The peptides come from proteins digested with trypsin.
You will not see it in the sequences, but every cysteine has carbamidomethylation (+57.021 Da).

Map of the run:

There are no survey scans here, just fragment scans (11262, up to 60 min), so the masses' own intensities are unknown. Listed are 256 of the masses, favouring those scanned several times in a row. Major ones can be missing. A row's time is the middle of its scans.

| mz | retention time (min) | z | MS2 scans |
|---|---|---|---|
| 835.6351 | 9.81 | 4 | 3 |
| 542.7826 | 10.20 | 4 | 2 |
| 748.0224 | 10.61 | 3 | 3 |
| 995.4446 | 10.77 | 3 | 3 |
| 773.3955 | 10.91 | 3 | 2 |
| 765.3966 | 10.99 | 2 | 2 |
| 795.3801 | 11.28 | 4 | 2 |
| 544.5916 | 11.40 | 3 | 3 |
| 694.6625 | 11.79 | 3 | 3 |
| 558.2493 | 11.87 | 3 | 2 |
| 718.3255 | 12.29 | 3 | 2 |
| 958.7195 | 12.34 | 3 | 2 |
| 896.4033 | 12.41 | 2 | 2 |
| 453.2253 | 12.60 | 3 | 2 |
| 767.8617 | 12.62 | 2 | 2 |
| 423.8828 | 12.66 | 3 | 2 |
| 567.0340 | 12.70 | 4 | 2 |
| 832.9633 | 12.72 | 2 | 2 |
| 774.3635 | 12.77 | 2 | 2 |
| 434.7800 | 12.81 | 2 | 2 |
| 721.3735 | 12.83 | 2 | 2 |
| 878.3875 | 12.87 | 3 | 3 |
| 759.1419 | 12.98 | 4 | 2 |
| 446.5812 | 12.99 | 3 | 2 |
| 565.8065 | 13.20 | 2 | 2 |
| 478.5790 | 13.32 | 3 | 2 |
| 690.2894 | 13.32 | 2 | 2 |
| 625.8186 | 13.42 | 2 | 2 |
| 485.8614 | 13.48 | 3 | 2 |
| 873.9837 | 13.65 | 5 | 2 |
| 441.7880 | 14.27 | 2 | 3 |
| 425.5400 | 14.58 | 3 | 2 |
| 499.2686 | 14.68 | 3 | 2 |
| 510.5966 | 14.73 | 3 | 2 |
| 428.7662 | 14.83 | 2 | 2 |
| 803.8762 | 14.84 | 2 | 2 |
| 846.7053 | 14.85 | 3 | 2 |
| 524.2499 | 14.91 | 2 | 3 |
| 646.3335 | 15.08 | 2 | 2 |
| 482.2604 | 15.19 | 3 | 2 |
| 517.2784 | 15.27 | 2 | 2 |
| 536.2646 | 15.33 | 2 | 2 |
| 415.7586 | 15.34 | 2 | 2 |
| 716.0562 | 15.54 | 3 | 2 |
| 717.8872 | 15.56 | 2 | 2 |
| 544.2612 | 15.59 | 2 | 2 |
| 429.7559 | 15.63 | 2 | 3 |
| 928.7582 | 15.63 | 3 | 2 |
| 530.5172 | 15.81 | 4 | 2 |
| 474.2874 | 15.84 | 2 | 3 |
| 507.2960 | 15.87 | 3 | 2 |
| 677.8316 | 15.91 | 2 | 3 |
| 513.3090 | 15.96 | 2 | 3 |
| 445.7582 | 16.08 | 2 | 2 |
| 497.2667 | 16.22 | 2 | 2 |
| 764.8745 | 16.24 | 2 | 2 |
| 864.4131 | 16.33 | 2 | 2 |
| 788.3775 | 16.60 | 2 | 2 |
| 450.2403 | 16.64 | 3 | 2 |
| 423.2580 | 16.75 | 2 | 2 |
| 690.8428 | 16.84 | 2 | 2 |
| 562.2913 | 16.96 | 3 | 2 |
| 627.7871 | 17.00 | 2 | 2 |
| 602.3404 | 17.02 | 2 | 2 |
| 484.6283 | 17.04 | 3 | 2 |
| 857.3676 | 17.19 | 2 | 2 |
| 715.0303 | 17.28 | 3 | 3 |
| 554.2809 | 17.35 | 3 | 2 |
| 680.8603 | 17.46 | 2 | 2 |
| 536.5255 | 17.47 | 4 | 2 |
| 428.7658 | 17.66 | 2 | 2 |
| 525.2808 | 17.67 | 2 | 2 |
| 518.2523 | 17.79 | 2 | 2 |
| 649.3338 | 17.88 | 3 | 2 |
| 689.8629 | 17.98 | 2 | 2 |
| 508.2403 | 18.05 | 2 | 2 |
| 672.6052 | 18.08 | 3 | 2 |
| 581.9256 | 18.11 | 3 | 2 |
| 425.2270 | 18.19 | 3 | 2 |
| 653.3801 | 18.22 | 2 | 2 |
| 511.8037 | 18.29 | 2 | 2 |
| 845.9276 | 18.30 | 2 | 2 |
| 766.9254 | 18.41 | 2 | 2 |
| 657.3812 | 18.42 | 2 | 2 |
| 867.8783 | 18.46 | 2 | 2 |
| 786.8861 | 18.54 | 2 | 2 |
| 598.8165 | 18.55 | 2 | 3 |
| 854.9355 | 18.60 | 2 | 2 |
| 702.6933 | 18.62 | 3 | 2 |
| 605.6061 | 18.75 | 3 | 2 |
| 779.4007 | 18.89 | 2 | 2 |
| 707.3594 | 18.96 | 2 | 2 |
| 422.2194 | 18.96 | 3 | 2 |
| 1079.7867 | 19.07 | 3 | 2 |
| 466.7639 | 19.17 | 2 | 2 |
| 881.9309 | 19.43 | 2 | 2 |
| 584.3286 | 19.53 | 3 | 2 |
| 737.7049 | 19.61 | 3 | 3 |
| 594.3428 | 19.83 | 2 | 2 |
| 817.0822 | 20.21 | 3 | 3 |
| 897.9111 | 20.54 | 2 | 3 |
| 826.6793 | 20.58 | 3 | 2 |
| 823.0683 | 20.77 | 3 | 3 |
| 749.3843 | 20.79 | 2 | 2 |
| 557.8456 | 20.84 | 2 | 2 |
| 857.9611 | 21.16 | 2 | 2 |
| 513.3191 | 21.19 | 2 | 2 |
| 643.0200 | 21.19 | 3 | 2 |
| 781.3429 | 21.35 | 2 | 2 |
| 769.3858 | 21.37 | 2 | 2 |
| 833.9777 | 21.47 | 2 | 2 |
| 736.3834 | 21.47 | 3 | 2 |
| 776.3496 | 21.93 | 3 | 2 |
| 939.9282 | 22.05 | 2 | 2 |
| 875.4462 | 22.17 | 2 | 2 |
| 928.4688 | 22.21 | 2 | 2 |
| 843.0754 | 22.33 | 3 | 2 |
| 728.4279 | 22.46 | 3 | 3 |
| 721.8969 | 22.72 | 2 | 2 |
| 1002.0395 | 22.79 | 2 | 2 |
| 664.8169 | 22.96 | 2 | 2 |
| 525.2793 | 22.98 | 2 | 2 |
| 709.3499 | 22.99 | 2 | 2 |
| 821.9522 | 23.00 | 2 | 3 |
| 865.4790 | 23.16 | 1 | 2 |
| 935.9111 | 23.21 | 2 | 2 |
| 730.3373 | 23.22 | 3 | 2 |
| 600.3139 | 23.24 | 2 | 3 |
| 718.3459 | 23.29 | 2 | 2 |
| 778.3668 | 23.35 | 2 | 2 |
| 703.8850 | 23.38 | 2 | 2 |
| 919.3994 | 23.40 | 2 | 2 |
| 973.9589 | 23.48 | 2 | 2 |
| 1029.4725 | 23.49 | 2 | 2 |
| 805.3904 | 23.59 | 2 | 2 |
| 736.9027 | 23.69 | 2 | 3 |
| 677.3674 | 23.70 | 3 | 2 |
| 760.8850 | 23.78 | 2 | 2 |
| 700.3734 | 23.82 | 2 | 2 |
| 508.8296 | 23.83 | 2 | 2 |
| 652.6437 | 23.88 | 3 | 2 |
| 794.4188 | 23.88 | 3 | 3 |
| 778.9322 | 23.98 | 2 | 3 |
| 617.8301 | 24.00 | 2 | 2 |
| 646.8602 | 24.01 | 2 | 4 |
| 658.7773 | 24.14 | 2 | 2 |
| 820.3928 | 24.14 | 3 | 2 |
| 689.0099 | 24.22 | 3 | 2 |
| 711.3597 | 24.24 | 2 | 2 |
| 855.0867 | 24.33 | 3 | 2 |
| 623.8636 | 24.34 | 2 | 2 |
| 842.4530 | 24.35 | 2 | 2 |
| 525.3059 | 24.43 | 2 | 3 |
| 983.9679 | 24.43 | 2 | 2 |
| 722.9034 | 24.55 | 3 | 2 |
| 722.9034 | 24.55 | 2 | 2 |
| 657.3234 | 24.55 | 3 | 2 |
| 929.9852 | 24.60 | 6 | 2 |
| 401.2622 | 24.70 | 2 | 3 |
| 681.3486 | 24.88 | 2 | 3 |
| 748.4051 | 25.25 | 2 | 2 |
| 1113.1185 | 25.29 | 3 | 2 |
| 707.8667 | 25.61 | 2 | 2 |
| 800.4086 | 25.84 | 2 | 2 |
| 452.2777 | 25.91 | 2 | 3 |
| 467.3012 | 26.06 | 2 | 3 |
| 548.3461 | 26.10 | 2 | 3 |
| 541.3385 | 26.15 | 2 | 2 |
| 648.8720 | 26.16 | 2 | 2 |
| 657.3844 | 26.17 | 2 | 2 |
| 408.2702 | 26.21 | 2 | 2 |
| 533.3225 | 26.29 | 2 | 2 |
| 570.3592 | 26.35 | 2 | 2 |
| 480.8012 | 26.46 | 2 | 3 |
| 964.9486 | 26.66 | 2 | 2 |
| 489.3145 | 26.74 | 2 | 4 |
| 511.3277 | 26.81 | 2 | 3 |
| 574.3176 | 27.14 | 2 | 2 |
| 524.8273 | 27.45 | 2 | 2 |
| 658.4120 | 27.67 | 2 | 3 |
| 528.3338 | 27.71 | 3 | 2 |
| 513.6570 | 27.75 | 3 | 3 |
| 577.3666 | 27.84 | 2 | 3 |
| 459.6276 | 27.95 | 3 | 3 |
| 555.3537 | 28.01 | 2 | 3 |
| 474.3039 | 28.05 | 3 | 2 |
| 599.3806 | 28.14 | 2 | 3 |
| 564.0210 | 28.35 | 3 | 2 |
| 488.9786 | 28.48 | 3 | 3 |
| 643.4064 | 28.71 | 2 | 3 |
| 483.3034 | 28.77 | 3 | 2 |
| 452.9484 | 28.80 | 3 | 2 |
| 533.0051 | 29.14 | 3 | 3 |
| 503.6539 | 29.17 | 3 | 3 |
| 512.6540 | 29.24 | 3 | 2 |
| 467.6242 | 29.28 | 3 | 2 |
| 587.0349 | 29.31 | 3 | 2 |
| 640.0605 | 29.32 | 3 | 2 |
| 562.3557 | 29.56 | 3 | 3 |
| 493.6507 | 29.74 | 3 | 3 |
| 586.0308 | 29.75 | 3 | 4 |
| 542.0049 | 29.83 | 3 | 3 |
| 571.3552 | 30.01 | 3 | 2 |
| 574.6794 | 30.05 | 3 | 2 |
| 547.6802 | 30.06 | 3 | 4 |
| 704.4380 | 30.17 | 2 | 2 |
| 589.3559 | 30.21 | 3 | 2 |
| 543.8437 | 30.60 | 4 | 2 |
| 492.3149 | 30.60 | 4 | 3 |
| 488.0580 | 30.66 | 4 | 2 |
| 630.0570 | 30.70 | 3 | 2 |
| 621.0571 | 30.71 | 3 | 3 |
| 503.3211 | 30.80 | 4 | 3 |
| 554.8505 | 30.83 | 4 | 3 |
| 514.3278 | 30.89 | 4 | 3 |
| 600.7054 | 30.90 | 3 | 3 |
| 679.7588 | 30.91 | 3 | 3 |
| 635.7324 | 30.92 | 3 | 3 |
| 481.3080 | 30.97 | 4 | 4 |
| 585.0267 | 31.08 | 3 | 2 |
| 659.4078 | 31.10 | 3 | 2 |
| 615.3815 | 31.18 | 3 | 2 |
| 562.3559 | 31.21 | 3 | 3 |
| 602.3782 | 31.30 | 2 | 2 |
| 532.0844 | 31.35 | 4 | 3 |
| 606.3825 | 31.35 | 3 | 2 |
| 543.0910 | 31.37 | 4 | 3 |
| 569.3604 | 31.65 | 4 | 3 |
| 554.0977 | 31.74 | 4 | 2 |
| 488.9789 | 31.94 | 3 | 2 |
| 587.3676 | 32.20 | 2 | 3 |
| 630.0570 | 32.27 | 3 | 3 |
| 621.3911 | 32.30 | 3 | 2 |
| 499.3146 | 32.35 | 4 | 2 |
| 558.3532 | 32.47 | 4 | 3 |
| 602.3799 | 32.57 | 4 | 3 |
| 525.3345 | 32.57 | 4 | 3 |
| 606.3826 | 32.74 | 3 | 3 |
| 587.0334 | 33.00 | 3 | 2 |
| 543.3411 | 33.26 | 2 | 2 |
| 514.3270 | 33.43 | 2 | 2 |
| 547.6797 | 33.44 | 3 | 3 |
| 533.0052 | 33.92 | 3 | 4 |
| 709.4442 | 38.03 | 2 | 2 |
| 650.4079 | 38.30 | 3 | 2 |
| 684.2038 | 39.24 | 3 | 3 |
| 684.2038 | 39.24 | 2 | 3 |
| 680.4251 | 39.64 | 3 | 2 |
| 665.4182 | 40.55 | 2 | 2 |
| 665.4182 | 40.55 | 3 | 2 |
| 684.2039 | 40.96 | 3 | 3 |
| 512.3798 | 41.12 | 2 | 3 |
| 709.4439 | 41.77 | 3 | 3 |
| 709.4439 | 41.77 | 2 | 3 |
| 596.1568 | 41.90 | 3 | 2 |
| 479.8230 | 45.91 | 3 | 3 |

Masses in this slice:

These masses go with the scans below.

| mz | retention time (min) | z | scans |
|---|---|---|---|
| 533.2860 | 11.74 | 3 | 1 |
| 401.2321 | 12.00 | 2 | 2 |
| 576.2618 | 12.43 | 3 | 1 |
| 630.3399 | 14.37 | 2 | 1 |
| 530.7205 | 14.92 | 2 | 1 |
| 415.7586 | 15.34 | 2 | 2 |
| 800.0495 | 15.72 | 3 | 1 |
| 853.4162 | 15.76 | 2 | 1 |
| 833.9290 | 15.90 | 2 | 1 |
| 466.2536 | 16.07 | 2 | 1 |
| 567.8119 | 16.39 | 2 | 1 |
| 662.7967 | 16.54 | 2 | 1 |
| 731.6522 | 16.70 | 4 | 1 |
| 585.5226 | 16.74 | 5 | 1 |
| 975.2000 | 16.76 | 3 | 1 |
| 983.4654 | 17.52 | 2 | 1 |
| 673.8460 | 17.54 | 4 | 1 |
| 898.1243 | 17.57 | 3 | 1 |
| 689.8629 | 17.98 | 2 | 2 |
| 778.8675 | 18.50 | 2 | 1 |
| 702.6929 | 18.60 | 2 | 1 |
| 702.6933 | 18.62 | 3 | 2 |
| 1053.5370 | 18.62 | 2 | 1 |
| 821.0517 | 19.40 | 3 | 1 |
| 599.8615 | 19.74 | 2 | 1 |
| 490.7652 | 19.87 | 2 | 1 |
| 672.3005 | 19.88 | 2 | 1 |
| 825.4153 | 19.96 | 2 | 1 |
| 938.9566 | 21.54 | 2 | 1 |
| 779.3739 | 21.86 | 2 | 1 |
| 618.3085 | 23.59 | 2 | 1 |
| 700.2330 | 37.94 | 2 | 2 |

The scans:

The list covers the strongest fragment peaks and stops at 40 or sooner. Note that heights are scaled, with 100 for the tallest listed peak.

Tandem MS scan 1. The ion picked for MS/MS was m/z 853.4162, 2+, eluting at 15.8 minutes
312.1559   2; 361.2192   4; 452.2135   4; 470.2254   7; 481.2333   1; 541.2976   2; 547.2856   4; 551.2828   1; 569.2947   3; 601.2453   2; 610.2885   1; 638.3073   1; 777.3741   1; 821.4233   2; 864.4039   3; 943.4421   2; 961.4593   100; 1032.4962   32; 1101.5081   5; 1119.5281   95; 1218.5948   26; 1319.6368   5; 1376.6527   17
Matches:
1. DTLGTVSAPSTEADVSR (0.99)
Fragment assignments: 312.1559 is b3-H2O; 361.2192 is y3; 470.2254 is b5-H2O; 481.2333 is y9 2+; 547.2856 is y5; 569.2947 is b6-H2O; 601.2453 is int. PSTEAD; 777.3741 is y7; 864.4039 is y8; 943.4421 is y9-H2O; 961.4593 is y9; 1032.4962 is y10; 1101.5081 is y11-H2O; 1119.5281 is y11; 1218.5948 is y12; 1319.6368 is y13

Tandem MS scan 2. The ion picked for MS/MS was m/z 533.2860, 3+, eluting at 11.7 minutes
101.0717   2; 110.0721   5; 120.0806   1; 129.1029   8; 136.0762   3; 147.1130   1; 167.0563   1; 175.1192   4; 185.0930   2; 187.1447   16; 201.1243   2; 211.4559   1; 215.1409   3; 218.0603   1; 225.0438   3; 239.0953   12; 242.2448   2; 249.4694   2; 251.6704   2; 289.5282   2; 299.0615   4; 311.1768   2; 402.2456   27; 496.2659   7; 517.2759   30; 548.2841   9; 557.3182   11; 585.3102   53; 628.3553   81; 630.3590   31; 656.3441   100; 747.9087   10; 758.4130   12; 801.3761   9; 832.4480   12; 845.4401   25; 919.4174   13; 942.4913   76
Matches:
1. RQAASAAPSQIDGVAR (0.99)
Fragment assignments: 101.0717 is immonium Q; 175.1192 is y1; 185.0930 is int. PS; 402.2456 is y4; 496.2659 is b5-H2O; 517.2759 is y5; 557.3182 is a6; 585.3102 is b6; 628.3553 is a7; 630.3590 is y6; 656.3441 is b7; 758.4130 is y7; 845.4401 is y8; 942.4913 is y9

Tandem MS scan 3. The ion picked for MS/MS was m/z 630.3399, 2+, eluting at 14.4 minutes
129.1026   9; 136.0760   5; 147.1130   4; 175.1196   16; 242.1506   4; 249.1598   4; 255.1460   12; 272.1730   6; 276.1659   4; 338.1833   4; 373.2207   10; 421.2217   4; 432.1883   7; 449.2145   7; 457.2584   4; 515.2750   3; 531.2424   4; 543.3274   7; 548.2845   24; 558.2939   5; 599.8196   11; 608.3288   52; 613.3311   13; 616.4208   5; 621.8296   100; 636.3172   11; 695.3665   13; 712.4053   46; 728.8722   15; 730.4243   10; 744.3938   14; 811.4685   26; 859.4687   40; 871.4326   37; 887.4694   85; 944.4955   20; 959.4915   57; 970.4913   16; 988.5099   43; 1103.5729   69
Matches: no confident match

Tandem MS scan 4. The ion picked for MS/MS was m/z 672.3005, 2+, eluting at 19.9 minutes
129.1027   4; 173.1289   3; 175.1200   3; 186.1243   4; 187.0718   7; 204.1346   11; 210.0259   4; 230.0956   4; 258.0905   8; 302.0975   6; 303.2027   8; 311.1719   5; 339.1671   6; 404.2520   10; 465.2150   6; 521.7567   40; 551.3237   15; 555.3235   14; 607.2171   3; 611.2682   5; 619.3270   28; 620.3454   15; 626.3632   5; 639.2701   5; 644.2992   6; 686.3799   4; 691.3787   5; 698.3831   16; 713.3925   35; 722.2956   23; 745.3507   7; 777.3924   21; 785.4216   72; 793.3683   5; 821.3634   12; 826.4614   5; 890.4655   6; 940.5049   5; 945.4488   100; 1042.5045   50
Matches:
1. ADDPCSFFTVGK (0.99)
Fragment assignments: 129.1027 is y1-H2O; 186.1243 is y2-H2O; 187.0718 is b2; 204.1346 is y2; 230.0956 is int. PC-CO; 258.0905 is int. PC; 302.0975 is b3; 303.2027 is y3; 404.2520 is y4; 521.7567 is y9 2+; 551.3237 is y5; 698.3831 is y6; 785.4216 is y7; 945.4488 is y8; 1042.5045 is y9

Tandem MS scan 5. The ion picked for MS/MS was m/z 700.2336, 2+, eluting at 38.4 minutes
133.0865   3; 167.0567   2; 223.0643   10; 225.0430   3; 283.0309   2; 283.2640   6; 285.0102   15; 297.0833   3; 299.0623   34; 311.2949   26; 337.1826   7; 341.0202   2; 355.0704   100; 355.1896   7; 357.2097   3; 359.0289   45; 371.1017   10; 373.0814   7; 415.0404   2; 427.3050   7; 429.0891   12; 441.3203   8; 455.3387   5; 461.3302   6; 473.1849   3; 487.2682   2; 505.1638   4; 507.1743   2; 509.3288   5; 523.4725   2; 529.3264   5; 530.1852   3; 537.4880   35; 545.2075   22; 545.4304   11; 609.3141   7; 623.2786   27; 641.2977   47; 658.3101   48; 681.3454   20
Matches: not identified

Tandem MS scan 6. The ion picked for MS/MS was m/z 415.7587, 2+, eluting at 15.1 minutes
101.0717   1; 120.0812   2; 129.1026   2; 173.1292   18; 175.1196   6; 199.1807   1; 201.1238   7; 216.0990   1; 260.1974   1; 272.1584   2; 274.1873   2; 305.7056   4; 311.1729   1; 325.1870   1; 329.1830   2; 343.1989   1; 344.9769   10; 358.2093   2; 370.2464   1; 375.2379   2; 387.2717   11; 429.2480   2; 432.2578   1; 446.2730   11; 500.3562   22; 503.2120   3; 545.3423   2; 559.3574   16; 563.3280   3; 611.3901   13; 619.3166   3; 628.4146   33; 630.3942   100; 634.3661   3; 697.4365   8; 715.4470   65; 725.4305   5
Matches:
1. TVALASIR (0.99)
Fragment assignments: 173.1292 is a2; 175.1196 is y1; 201.1238 is b2; 272.1584 is b3; 343.1989 is int. ALAS; 358.2093 is y3-NH3; 375.2379 is y3; 429.2480 is y4-NH3; 446.2730 is y4; 559.3574 is y5; 630.3942 is y6
Probably co-isolated: LSQILVR/2 at m/z 414.77, with 274.1873 is y2; 329.1830 is b3; 387.2717 is y3; 500.3562 is y4; 628.4146 is y5; 715.4470 is y6

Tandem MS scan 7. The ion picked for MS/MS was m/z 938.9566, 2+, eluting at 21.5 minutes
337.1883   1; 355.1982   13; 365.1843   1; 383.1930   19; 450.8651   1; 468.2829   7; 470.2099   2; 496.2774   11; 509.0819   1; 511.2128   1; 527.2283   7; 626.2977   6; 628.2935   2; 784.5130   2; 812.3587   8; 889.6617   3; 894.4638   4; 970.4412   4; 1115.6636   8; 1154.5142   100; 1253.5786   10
Matches:
1. [Gln->pyro-Glu]-QGTLIQVPSSAGEVGCYK (0.99)
Fragment assignments: 355.1982 is a4; 365.1843 is b4-H2O; 383.1930 is b4; 468.2829 is a5; 470.2099 is y3; 496.2774 is b5; 527.2283 is y4; 626.2977 is y5; 812.3587 is y7; 970.4412 is y9; 1154.5142 is y11; 1253.5786 is y12

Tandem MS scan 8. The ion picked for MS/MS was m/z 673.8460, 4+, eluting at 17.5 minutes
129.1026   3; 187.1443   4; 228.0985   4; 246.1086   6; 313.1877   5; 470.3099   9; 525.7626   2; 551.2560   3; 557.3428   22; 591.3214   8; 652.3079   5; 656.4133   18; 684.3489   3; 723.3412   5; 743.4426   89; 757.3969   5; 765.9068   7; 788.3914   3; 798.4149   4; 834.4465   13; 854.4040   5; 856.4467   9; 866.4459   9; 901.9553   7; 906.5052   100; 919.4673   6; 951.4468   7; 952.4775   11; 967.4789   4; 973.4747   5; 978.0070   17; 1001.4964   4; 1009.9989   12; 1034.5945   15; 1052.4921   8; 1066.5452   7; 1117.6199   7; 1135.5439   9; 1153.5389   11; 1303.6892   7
Matches:
1. SGTLTTLDTAHNIADM[Oxidation]KYSVSPVVR (0.99)
Fragment assignments: 228.0985 is b3-H2O; 246.1086 is b3; 470.3099 is y4; 557.3428 is y5; 591.3214 is y10 2+; 656.4133 is y6; 684.3489 is y12 2+; 743.4426 is y7; 834.4465 is y15-CH4SO 2+; 866.4459 is y15 2+; 901.9553 is y16 2+; 906.5052 is y8; 952.4775 is y17 2+; 978.0070 is y18-CH4SO 2+; 1001.4964 is y18-NH3 2+; 1009.9989 is y18 2+; 1034.5945 is y9; 1066.5452 is y19 2+

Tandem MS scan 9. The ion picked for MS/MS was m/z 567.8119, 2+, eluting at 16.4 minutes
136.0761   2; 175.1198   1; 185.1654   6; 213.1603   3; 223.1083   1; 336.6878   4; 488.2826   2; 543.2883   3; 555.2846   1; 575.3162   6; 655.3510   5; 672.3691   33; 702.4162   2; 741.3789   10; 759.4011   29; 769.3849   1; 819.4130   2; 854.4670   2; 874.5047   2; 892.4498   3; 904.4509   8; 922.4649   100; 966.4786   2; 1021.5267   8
Matches:
1. LVYSPSALER (0.99)
Fragment assignments: 136.0761 is immonium Y; 175.1198 is y1; 185.1654 is a2; 213.1603 is b2; 336.6878 is y6 2+; 488.2826 is y4; 575.3162 is y5; 672.3691 is y6; 759.4011 is y7; 904.4509 is y8-H2O; 922.4649 is y8; 1021.5267 is y9

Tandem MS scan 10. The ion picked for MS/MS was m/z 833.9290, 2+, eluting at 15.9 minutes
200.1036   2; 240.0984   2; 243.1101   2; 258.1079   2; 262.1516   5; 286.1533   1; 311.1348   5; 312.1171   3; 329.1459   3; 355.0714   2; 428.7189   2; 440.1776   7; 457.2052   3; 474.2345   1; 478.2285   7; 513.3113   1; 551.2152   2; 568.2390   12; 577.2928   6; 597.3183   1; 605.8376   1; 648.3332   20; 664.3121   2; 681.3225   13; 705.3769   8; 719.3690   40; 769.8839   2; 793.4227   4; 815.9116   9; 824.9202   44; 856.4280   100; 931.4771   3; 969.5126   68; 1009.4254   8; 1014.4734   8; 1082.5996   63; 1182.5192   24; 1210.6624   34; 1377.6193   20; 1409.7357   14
Matches:
1. QEAQQLLHAAVSESR (0.99)
Fragment assignments: 200.1036 is int. AQ; 240.0984 is b2-H2O; 258.1079 is b2; 262.1516 is y2; 311.1348 is b3-H2O; 312.1171 is b3-NH3; 329.1459 is b3; 428.7189 is y8 2+; 440.1776 is b4-NH3; 457.2052 is b4; 478.2285 is y4; 568.2390 is b5-NH3; 577.2928 is y5; 597.3183 is y11-NH3 2+; 605.8376 is y11 2+; 648.3332 is y6; 681.3225 is b6-NH3; 705.3769 is y13 2+; 719.3690 is y7; 793.4227 is b7-H2O; 824.9202 is precursor-H2O 2+; 856.4280 is y8; 931.4771 is b8-NH3; 969.5126 is y9; 1082.5996 is y10; 1210.6624 is y11; 1409.7357 is y13

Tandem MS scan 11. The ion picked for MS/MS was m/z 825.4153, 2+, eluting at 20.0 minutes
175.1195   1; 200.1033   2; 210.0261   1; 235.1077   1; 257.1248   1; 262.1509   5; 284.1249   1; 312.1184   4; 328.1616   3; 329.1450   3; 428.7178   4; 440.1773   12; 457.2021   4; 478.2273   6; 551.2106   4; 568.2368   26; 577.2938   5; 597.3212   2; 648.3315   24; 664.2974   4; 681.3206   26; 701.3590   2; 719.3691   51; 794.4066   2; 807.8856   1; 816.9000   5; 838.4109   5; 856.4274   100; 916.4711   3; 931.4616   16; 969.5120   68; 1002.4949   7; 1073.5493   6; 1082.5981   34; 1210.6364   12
Relative to scan 10, the neutral mass is about 17.03 Da lighter. Shared peaks include that scan's y4, y5, y6, y7, y8, y8 2+, y9 and y10. Shifted by that mass: that scan's b3 to 312.1184, b4 to 440.1773.
Matches:
1. [Gln->pyro-Glu]-QEAQQLLHAAVSESR (0.99)
Fragment assignments: 175.1195 is y1; 200.1033 is int. AQ; 257.1248 is int. QQ; 262.1509 is y2; 284.1249 is a3; 312.1184 is b3; 328.1616 is int. AQQ; 329.1450 is int. EAQ; 428.7178 is y8 2+; 440.1773 is b4; 457.2021 is int. EAQQ; 478.2273 is y4; 551.2106 is b5-NH3; 568.2368 is b5; 577.2938 is y5; 597.3212 is y11-NH3 2+; 648.3315 is y6; 664.2974 is b6-NH3; 681.3206 is b6; 701.3590 is y7-H2O; 719.3691 is y7; 794.4066 is b7; 816.9000 is precursor-NH3 2+; 838.4109 is y8-H2O; 856.4274 is y8; 931.4616 is b8; 969.5120 is y9; 1002.4949 is b9; 1082.5981 is y10

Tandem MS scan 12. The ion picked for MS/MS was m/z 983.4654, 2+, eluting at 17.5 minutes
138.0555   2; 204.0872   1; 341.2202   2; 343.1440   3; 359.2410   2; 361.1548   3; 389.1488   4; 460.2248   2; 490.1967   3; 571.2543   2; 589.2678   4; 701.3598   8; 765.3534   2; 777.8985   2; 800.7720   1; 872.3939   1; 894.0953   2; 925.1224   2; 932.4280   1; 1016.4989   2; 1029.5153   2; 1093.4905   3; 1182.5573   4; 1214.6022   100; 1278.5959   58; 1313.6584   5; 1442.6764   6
Matches:
1. VTCVEVPTTVDSM[Oxidation]GDALR (0.90)
Fragment assignments: 343.1440 is b3-H2O; 359.2410 is y3; 361.1548 is b3; 389.1488 is int. CVE; 460.2248 is b4; 490.1967 is int. TCVE; 571.2543 is b5-H2O; 589.2678 is b5; 701.3598 is y7-CH4SO; 765.3534 is y7; 1016.4989 is y10-CH4SO; 1214.6022 is y12-CH4SO; 1278.5959 is y12

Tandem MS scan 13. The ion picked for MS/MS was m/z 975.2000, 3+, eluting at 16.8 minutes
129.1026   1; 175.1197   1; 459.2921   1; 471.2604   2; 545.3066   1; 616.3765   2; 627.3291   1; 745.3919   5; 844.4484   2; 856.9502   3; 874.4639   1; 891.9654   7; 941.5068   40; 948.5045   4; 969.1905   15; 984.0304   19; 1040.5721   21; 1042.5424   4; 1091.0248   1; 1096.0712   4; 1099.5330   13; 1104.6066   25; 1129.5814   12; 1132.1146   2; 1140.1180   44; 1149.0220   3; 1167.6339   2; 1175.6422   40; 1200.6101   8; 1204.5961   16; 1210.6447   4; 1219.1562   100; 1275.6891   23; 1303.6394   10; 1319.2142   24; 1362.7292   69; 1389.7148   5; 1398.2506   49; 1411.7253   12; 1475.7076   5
Matches:
1. KASSLSAAQLALASGRPLTPEEEAELKR (0.99)
Fragment assignments: 175.1197 is y1; 616.3765 is y5; 844.4484 is b9; 874.4639 is y7; 891.9654 is y16 2+; 948.5045 is y17 2+; 969.1905 is precursor-H2O 3+; 984.0304 is y18 2+; 1040.5721 is y19 2+; 1096.0712 is y20-NH3 2+; 1104.6066 is y20 2+; 1140.1180 is y21 2+; 1175.6422 is y22 2+; 1210.6447 is y23-NH3 2+; 1219.1562 is y23 2+; 1275.6891 is y24 2+; 1319.2142 is y25 2+; 1362.7292 is y26 2+; 1389.7148 is y27-NH3 2+; 1398.2506 is y27 2+; 1411.7253 is y12

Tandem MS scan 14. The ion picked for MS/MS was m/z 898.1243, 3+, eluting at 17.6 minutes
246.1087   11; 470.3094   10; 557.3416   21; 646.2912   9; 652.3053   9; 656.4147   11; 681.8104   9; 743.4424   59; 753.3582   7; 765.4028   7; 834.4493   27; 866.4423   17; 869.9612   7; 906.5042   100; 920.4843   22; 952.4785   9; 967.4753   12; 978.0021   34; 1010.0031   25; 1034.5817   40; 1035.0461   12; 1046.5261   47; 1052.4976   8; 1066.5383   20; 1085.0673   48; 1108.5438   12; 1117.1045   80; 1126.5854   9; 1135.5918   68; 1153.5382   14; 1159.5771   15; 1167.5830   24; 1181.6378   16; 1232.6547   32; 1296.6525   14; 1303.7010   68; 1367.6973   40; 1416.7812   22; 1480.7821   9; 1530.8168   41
The same neutral mass as scan 8, in a different charge state and at about the same time. Recurring here: that scan's y6, y7, y8, y9, y15 2+, y17 2+, y18 2+ and y19 2+.
Matches:
1. SGTLTTLDTAHNIADM[Oxidation]KYSVSPVVR (0.99)
Fragment assignments: 246.1087 is b3; 470.3094 is y4; 557.3416 is y5; 656.4147 is y6; 743.4424 is y7; 834.4493 is y15-CH4SO 2+; 866.4423 is y15 2+; 906.5042 is y8; 920.4843 is y17-CH4SO 2+; 952.4785 is y17 2+; 978.0021 is y18-CH4SO 2+; 1010.0031 is y18 2+; 1034.5817 is y9; 1066.5383 is y19 2+; 1108.5438 is y20-NH3 2+; 1135.5918 is y21-CH4SO 2+; 1167.5830 is y21 2+; 1181.6378 is y10; 1232.6547 is y11-CH4SO; 1296.6525 is y11; 1303.7010 is y12-CH4SO; 1367.6973 is y12; 1416.7812 is y13-CH4SO; 1480.7821 is y13; 1530.8168 is y14-CH4SO

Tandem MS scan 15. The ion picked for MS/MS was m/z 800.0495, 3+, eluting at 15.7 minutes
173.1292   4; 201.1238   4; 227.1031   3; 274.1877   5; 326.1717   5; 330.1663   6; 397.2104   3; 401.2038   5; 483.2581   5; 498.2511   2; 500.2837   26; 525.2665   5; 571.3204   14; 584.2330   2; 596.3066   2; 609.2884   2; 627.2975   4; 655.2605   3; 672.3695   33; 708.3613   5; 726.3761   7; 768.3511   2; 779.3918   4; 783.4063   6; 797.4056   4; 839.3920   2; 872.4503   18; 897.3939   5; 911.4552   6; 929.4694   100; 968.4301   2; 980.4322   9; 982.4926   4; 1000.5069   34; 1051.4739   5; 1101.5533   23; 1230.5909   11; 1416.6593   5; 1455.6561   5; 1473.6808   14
Matches:
1. TVEAPEVAQGGEETAGAETAPEVR (0.99)
Fragment assignments: 173.1292 is a2; 201.1238 is b2; 227.1031 is int. PE; 274.1877 is y2; 326.1717 is int. PEV; 330.1663 is b3; 397.2104 is int. VEAP; 401.2038 is b4; 483.2581 is y4-NH3; 498.2511 is b5; 500.2837 is y4; 525.2665 is int. PEVAQ; 571.3204 is y5; 609.2884 is b6-H2O; 627.2975 is b6; 672.3695 is y6; 708.3613 is b7-H2O; 779.3918 is b8-H2O; 783.4063 is y7-H2O; 797.4056 is b8; 872.4503 is y8; 911.4552 is y9-H2O; 929.4694 is y9; 982.4926 is b10; 1000.5069 is y10; 1101.5533 is y11; 1230.5909 is y12; 1416.6593 is y14; 1473.6808 is y15

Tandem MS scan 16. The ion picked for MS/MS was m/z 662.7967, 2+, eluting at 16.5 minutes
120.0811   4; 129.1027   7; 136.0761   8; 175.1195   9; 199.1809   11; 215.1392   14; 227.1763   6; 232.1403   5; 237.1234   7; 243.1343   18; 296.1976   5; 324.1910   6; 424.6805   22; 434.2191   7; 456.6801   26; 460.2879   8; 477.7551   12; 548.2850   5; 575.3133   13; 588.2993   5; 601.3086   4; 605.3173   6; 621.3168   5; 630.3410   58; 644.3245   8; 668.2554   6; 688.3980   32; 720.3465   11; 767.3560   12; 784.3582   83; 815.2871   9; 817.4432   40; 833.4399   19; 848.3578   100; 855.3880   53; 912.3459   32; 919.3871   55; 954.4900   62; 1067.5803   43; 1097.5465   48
Matches:
1. ELVAPM[Oxidation]CM[Oxidation]WR (0.90)
Fragment assignments: 175.1195 is y1; 215.1392 is a2; 243.1343 is b2; 324.1910 is b3-H2O; 424.6805 is y6-CH4SO 2+; 456.6801 is y6 2+; 668.2554 is y4; 815.2871 is y5; 912.3459 is y6; 919.3871 is y7-CH4SO

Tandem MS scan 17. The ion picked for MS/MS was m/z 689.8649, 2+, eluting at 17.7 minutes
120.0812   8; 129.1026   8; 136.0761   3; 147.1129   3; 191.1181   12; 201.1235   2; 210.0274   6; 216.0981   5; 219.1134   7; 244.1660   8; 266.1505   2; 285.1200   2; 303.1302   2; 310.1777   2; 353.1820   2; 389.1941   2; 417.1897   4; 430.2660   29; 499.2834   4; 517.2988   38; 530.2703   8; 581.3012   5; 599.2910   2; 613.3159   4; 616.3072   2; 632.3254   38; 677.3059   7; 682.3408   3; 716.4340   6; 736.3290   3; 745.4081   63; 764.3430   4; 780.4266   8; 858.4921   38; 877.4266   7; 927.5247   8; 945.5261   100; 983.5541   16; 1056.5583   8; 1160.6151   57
Matches:
1. AFSQSLLDSPSVK (0.99)
Fragment assignments: 120.0812 is immonium F; 129.1026 is y1-H2O; 147.1129 is y1; 191.1181 is a2; 201.1235 is int. SL; 216.0981 is int. SQ; 219.1134 is b2; 285.1200 is int. SQS-H2O; 303.1302 is int. SQS; 430.2660 is y4; 499.2834 is y5-H2O; 517.2988 is y5; 616.3072 is b6-H2O; 632.3254 is y6; 745.4081 is y7; 858.4921 is y8; 945.5261 is y9; 1056.5583 is y10-NH3; 1160.6151 is y11

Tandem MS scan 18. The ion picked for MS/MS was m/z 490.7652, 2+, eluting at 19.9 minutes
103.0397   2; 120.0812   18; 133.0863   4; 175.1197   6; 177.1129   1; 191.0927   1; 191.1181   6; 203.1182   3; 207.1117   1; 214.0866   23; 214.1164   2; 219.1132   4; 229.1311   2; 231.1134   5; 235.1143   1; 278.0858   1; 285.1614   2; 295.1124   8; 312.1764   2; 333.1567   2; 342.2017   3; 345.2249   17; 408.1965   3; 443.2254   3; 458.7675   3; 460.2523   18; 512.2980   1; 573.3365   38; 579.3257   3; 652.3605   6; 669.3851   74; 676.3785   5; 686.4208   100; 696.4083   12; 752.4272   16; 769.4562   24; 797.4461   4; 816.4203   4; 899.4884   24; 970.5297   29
Matches:
1. FM[Oxidation]LLDVAR (0.99)
Fragment assignments: 120.0812 is immonium F; 175.1197 is y1; 229.1311 is y2-NH3; 231.1134 is b2-CH4SO; 295.1124 is b2; 342.2017 is int. LLD; 345.2249 is y3; 408.1965 is b3; 443.2254 is y4-NH3; 458.7675 is precursor-CH4SO 2+; 460.2523 is y4; 573.3365 is y5; 686.4208 is y6; 769.4562 is y7-CH4SO

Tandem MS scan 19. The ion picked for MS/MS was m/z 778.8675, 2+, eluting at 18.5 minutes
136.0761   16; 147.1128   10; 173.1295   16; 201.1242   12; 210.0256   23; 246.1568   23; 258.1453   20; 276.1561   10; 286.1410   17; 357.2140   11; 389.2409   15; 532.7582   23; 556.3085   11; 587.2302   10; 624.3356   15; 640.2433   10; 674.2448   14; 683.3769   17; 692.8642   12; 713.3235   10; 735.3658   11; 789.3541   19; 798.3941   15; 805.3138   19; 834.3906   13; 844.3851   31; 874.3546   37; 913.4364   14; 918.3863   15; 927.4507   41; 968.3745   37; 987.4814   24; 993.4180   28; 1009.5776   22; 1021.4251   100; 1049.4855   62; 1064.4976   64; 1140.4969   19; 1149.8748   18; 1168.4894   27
Matches:
1. SIYEHEDFFLEK (0.99)
Fragment assignments: 136.0761 is immonium Y; 147.1128 is y1; 173.1295 is a2; 201.1242 is b2; 258.1453 is y2-H2O; 276.1561 is y2; 389.2409 is y3; 532.7582 is y8 2+; 683.3769 is y5; 798.3941 is y6; 874.3546 is b7; 927.4507 is y7; 1021.4251 is b8; 1064.4976 is y8; 1140.4969 is a9; 1168.4894 is b9

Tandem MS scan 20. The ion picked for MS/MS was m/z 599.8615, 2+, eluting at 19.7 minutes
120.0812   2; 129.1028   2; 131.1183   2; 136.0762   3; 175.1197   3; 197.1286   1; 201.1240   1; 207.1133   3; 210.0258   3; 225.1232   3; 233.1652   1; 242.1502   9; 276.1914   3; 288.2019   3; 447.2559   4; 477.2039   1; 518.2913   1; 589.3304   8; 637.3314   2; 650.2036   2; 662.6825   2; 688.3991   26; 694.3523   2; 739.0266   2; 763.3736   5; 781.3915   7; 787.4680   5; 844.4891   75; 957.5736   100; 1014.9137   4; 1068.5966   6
Matches:
1. LQIGVVATELR (0.99)
Fragment assignments: 175.1197 is y1; 225.1232 is b2-NH3; 242.1502 is b2; 288.2019 is y2; 518.2913 is y4; 589.3304 is y5; 688.3991 is y6; 787.4680 is y7; 844.4891 is y8; 957.5736 is y9; 1068.5966 is y10-NH3

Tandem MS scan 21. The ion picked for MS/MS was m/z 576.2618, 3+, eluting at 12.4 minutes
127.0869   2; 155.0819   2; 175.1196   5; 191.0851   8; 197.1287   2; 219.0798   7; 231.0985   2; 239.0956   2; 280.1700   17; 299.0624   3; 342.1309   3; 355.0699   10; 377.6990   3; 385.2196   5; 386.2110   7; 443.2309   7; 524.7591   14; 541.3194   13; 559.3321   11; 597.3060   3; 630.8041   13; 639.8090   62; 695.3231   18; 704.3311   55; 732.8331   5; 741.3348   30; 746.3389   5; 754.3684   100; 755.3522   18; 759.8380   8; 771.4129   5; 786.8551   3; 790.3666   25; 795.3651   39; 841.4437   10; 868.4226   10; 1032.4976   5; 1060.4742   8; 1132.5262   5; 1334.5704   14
Matches:
1. M[Oxidation]ATEETYNPDLRDR (0.99)
Fragment assignments: 155.0819 is b2-CH4SO; 175.1196 is y1; 191.0851 is a2; 219.0798 is b2; 231.0985 is int. TE; 280.1700 is y4 2+; 377.6990 is y6-NH3 2+; 385.2196 is int. DLR; 386.2110 is y6 2+; 443.2309 is y7 2+; 524.7591 is y8 2+; 541.3194 is y4-H2O; 559.3321 is y4; 630.8041 is y10-H2O 2+; 639.8090 is y10 2+; 695.3231 is y11-H2O 2+; 704.3311 is y11 2+; 746.3389 is y12-NH3 2+; 771.4129 is y6; 790.3666 is y13 2+; 868.4226 is y7-NH3

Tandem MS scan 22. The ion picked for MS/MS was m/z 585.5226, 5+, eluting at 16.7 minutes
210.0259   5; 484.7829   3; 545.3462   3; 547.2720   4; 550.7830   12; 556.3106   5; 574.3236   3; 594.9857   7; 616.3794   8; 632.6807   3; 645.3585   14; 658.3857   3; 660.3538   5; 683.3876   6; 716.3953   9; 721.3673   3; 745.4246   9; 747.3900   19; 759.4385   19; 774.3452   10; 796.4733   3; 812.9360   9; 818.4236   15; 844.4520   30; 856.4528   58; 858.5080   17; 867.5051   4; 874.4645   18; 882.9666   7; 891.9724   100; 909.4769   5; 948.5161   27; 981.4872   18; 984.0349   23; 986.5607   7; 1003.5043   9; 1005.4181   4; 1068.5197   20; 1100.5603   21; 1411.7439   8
Same neutral mass as scan 13, in a different charge state and at about the same time. The peaks in common include scan 13's b9, y5, y7, y12, y16 2+, y17 2+ and y18 2+.
Matches:
1. KASSLSAAQLALASGRPLTPEEEAELKR (0.99)
Fragment assignments: 545.3462 is y4; 550.7830 is y9 2+; 556.3106 is b6-H2O; 574.3236 is b6; 594.9857 is y16 3+; 616.3794 is y5; 632.6807 is y17 3+; 645.3585 is b7; 716.3953 is b8; 745.4246 is y6; 812.9360 is y14 2+; 844.4520 is b9; 856.4528 is y15 2+; 874.4645 is y7; 882.9666 is y16-H2O 2+; 891.9724 is y16 2+; 948.5161 is y17 2+; 984.0349 is y18 2+; 1003.5043 is y8; 1100.5603 is y9; 1411.7439 is y12
Probably co-isolated: VSYASLADVDK/2 at m/z 584.30, with 547.2720 is y5; 660.3538 is y6; 747.3900 is y7; 818.4236 is y8; 981.4872 is y9; 1068.5197 is y10

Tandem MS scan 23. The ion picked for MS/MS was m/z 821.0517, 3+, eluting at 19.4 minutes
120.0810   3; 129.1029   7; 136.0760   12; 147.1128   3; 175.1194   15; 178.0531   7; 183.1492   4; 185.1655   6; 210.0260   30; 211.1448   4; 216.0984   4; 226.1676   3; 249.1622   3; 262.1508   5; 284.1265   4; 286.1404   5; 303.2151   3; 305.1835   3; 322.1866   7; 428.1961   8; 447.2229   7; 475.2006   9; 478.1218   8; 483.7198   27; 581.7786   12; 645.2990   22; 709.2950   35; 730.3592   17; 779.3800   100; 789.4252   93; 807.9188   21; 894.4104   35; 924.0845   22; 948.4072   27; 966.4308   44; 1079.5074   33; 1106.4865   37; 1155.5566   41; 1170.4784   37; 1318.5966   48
Matches:
1. EHDQTLNQLLVEM[Oxidation]DGFNQASR (0.90)
Fragment assignments: 120.0810 is immonium F; 175.1194 is y1; 262.1508 is y2; 475.2006 is b8-NH3 2+; 483.7198 is b8 2+; 779.3800 is y7; 894.4104 is y8; 948.4072 is b8-H2O; 966.4308 is b8; 1079.5074 is b9; 1106.4865 is y10-CH4SO; 1170.4784 is y10

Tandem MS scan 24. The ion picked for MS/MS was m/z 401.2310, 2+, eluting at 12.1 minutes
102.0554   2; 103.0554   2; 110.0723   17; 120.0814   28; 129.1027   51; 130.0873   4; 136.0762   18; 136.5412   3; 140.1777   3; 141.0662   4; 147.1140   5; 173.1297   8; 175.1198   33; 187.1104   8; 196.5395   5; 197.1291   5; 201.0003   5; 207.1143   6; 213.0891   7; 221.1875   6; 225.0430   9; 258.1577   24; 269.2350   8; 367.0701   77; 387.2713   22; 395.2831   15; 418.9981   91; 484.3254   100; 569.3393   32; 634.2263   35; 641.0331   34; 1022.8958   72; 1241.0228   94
Matches: no reliable match

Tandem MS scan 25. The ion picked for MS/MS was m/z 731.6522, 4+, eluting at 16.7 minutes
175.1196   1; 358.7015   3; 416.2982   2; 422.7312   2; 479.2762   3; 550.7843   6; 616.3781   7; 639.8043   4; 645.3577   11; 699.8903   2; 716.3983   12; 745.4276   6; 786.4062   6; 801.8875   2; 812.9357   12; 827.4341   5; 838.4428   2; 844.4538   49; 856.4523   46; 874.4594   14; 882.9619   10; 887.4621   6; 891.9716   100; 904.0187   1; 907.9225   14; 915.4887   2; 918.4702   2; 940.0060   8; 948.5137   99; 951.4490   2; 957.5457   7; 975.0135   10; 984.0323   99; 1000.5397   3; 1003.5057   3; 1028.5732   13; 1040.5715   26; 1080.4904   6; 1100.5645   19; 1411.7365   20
The same neutral mass as scan 13, in a different charge state and at about the same time. Recurring here: that scan's y1, y5, y7, y12, y16 2+, y17 2+, y18 2+ and y19 2+.
Matches:
1. KASSLSAAQLALASGRPLTPEEEAELKR (0.99)
Fragment assignments: 175.1196 is y1; 358.7015 is b8 2+; 416.2982 is y3; 422.7312 is b9 2+; 479.2762 is b10 2+; 550.7843 is y9 2+; 616.3781 is y5; 645.3577 is b7; 716.3983 is b8; 745.4276 is y6; 812.9357 is y14 2+; 827.4341 is b9-NH3; 844.4538 is b9; 856.4523 is y15 2+; 874.4594 is y7; 882.9619 is y16-H2O 2+; 891.9716 is y16 2+; 904.0187 is b19-NH3 2+; 940.0060 is y17-NH3 2+; 948.5137 is y17 2+; 957.5457 is b10; 984.0323 is y18 2+; 1003.5057 is y8; 1028.5732 is b11; 1040.5715 is y19 2+; 1100.5645 is y9; 1411.7365 is y12

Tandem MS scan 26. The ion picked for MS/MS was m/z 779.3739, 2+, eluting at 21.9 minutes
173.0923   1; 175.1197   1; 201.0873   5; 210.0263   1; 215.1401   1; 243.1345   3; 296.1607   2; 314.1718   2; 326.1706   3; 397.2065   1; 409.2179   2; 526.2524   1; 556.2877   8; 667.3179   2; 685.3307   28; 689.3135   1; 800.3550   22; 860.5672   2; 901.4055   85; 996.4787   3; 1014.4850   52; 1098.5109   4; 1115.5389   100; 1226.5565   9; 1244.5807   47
Matches:
1. EALETLTDEFYAR (0.99)
Fragment assignments: 173.0923 is a2; 175.1197 is y1; 201.0873 is b2; 215.1401 is int. TL; 243.1345 is int. LE; 296.1607 is b3-H2O; 314.1718 is b3; 409.2179 is y3; 526.2524 is b5-H2O; 556.2877 is y4; 667.3179 is y5-H2O; 685.3307 is y5; 800.3550 is y6; 901.4055 is y7; 996.4787 is y8-H2O; 1014.4850 is y8; 1098.5109 is y9-NH3; 1115.5389 is y9; 1244.5807 is y10

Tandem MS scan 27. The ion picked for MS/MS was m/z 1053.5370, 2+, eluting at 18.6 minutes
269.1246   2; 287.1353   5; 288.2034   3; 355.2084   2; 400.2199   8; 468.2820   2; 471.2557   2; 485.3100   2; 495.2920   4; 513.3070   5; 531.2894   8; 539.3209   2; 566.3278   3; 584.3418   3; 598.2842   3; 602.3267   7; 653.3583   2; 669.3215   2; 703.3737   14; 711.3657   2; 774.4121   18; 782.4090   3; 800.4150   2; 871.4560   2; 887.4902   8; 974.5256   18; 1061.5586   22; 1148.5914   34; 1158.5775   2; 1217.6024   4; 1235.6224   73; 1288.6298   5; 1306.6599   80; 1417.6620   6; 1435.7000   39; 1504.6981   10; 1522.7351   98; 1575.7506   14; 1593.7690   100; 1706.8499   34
Matches:
1. ASQLLASEASSSSLATAGGELR (0.99)
Fragment assignments: 269.1246 is b3-H2O; 287.1353 is b3; 288.2034 is y2; 400.2199 is b4; 485.3100 is a5; 495.2920 is b5-H2O; 513.3070 is b5; 531.2894 is y5; 566.3278 is b6-H2O; 584.3418 is b6; 602.3267 is y6; 653.3583 is b7-H2O; 703.3737 is y7; 774.4121 is y8; 782.4090 is b8-H2O; 800.4150 is b8; 871.4560 is b9; 887.4902 is y9; 974.5256 is y10; 1061.5586 is y11; 1148.5914 is y12; 1217.6024 is y13-H2O; 1235.6224 is y13; 1306.6599 is y14; 1435.7000 is y15; 1522.7351 is y16; 1575.7506 is y17-H2O; 1593.7690 is y17; 1706.8499 is y18

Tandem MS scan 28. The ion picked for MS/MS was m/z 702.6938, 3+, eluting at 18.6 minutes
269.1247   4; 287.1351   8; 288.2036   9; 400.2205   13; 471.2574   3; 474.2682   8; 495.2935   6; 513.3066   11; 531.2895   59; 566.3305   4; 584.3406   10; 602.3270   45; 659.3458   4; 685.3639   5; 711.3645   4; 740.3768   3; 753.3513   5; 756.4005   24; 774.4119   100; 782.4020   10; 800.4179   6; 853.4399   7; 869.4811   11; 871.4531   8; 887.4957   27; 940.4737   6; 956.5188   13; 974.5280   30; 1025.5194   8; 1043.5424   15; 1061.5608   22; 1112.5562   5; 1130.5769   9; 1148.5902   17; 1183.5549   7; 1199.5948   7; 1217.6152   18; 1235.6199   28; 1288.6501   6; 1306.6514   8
The same neutral mass as scan 27, in a different charge state and at about the same time. Recurring here: that scan's y6, y8, y9, y10, y11, y12, y13 and y14.
Matches:
1. ASQLLASEASSSSLATAGGELR (0.99)
Fragment assignments: 269.1247 is b3-H2O; 287.1351 is b3; 288.2036 is y2; 400.2205 is b4; 474.2682 is y4; 495.2935 is b5-H2O; 513.3066 is b5; 531.2895 is y5; 566.3305 is b6-H2O; 584.3406 is b6; 602.3270 is y6; 685.3639 is y7-H2O; 756.4005 is y8-H2O; 774.4119 is y8; 782.4020 is b8-H2O; 800.4179 is b8; 853.4399 is b9-H2O; 869.4811 is y9-H2O; 871.4531 is b9; 887.4957 is y9; 940.4737 is b10-H2O; 956.5188 is y10-H2O; 974.5280 is y10; 1043.5424 is y11-H2O; 1061.5608 is y11; 1130.5769 is y12-H2O; 1148.5902 is y12; 1217.6152 is y13-H2O; 1235.6199 is y13; 1288.6501 is y14-H2O; 1306.6514 is y14

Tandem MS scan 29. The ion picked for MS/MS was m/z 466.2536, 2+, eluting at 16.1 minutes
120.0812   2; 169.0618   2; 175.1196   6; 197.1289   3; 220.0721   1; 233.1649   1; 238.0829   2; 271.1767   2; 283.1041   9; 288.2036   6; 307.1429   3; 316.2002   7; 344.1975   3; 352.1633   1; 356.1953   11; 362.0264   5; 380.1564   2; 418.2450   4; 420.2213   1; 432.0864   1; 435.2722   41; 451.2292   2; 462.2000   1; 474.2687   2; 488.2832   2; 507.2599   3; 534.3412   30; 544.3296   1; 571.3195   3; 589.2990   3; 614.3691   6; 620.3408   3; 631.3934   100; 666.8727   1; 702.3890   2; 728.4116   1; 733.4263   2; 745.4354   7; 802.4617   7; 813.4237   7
Matches:
1. EGNPVFLR (0.99)
Fragment assignments: 120.0812 is immonium F; 169.0618 is b2-H2O; 175.1196 is y1; 197.1289 is int. PV; 271.1767 is y2-NH3; 283.1041 is b3-H2O; 288.2036 is y2; 316.2002 is y5 2+; 344.1975 is int. PVF; 380.1564 is b4-H2O; 418.2450 is y3-NH3; 435.2722 is y3; 534.3412 is y4; 614.3691 is y5-NH3; 631.3934 is y5; 728.4116 is y6-NH3; 745.4354 is y6; 802.4617 is y7

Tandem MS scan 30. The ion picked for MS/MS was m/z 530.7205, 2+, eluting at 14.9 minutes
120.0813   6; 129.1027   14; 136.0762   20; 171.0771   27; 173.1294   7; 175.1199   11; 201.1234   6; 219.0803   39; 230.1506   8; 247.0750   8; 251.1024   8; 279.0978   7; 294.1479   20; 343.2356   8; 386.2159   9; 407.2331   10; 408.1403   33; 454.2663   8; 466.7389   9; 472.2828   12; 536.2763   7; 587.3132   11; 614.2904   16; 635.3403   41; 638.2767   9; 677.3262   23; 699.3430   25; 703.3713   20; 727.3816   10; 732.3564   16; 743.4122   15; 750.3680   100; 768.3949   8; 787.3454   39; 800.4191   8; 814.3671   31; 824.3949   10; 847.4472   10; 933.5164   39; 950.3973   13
Matches:
1. DMDYEIM[Oxidation]K (0.99)
Fragment assignments: 129.1027 is y1-H2O; 136.0762 is immonium Y; 219.0803 is a2; 230.1506 is y2-CH4SO; 247.0750 is b2; 294.1479 is y2; 343.2356 is y3-CH4SO; 407.2331 is y3; 408.1403 is int. DYE; 536.2763 is y4; 635.3403 is y5-CH4SO; 699.3430 is y5; 750.3680 is y6-CH4SO; 814.3671 is y6

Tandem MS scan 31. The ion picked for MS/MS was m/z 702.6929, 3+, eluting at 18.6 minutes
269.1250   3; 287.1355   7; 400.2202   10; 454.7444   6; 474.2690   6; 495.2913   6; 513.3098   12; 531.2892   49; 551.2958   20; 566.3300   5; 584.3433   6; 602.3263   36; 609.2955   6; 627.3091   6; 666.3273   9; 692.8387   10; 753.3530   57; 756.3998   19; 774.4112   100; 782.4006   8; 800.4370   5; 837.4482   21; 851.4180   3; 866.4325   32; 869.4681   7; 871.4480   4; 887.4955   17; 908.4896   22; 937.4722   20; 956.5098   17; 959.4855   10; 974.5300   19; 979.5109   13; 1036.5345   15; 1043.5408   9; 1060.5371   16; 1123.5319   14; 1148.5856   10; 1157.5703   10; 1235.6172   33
Same neutral mass as scan 27, in a different charge state and at about the same time. The peaks in common include that scan's b9, y5, y6, y8, y9, y10, y12 and y13.
Matches:
1. ASQLLASEASSSSLATAGGELR (0.99)
Fragment assignments: 269.1250 is b3-H2O; 287.1355 is b3; 400.2202 is b4; 474.2690 is y4; 495.2913 is b5-H2O; 513.3098 is b5; 531.2892 is y5; 566.3300 is b6-H2O; 584.3433 is b6; 602.3263 is y6; 753.3530 is y16-NH3 2+; 756.3998 is y8-H2O; 774.4112 is y8; 782.4006 is b8-H2O; 871.4480 is b9; 887.4955 is y9; 956.5098 is y10-H2O; 974.5300 is y10; 1043.5408 is y11-H2O; 1148.5856 is y12; 1235.6172 is y13
Probably co-isolated: KGEQPSPIAAGEALSDYAAAR/3 at m/z 701.35, with 551.2958 is y5; 627.3091 is b6; 837.4482 is b8; 866.4325 is y8; 908.4896 is b9; 937.4722 is y9; 1123.5319 is y11

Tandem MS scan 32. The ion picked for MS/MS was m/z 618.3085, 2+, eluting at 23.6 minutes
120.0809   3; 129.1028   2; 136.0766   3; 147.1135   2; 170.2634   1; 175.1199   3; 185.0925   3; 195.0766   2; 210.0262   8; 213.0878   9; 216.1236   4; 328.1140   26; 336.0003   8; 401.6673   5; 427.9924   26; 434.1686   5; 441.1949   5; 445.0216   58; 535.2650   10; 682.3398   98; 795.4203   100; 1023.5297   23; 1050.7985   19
Matches:
1. DPDLLFSLCR (0.99)
Fragment assignments: 120.0809 is immonium F; 175.1199 is y1; 185.0925 is a2; 195.0766 is b2-H2O; 213.0878 is b2; 328.1140 is b3; 441.1949 is b4; 535.2650 is y4; 682.3398 is y5; 795.4203 is y6; 1023.5297 is y8

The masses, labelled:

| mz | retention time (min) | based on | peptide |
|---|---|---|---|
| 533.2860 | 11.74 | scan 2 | RQAASAAPSQIDGVAR |
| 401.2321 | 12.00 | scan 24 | unassigned |
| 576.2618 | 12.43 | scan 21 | M[Oxidation]ATEETYNPDLRDR |
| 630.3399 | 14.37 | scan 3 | unassigned |
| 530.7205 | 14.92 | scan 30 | DMDYEIM[Oxidation]K |
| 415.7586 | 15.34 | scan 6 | TVALASIR |
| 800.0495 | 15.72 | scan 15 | TVEAPEVAQGGEETAGAETAPEVR |
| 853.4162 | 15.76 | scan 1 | DTLGTVSAPSTEADVSR |
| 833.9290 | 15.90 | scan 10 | QEAQQLLHAAVSESR |
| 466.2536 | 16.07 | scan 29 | EGNPVFLR |
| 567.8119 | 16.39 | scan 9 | LVYSPSALER |
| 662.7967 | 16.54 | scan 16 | ELVAPM[Oxidation]CM[Oxidation]WR |
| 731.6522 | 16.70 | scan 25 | KASSLSAAQLALASGRPLTPEEEAELKR |
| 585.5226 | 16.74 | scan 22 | KASSLSAAQLALASGRPLTPEEEAELKR |
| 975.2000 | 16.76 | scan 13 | KASSLSAAQLALASGRPLTPEEEAELKR |
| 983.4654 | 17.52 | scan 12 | VTCVEVPTTVDSM[Oxidation]GDALR |
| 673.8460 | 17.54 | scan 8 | SGTLTTLDTAHNIADM[Oxidation]KYSVSPVVR |
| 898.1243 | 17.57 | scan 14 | SGTLTTLDTAHNIADM[Oxidation]KYSVSPVVR |
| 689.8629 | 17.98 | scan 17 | AFSQSLLDSPSVK |
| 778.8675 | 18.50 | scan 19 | SIYEHEDFFLEK |
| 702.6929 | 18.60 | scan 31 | ASQLLASEASSSSLATAGGELR |
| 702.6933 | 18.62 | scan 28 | ASQLLASEASSSSLATAGGELR |
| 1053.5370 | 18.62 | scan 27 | ASQLLASEASSSSLATAGGELR |
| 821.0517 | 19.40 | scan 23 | EHDQTLNQLLVEM[Oxidation]DGFNQASR |
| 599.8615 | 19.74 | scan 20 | LQIGVVATELR |
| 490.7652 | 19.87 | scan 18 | FM[Oxidation]LLDVAR |
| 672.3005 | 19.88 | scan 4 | ADDPCSFFTVGK |
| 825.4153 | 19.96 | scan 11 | [Gln->pyro-Glu]-QEAQQLLHAAVSESR |
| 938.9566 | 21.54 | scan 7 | [Gln->pyro-Glu]-QGTLIQVPSSAGEVGCYK |
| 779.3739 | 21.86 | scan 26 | EALETLTDEFYAR |
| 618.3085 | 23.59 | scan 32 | DPDLLFSLCR |
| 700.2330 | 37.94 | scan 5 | unassigned |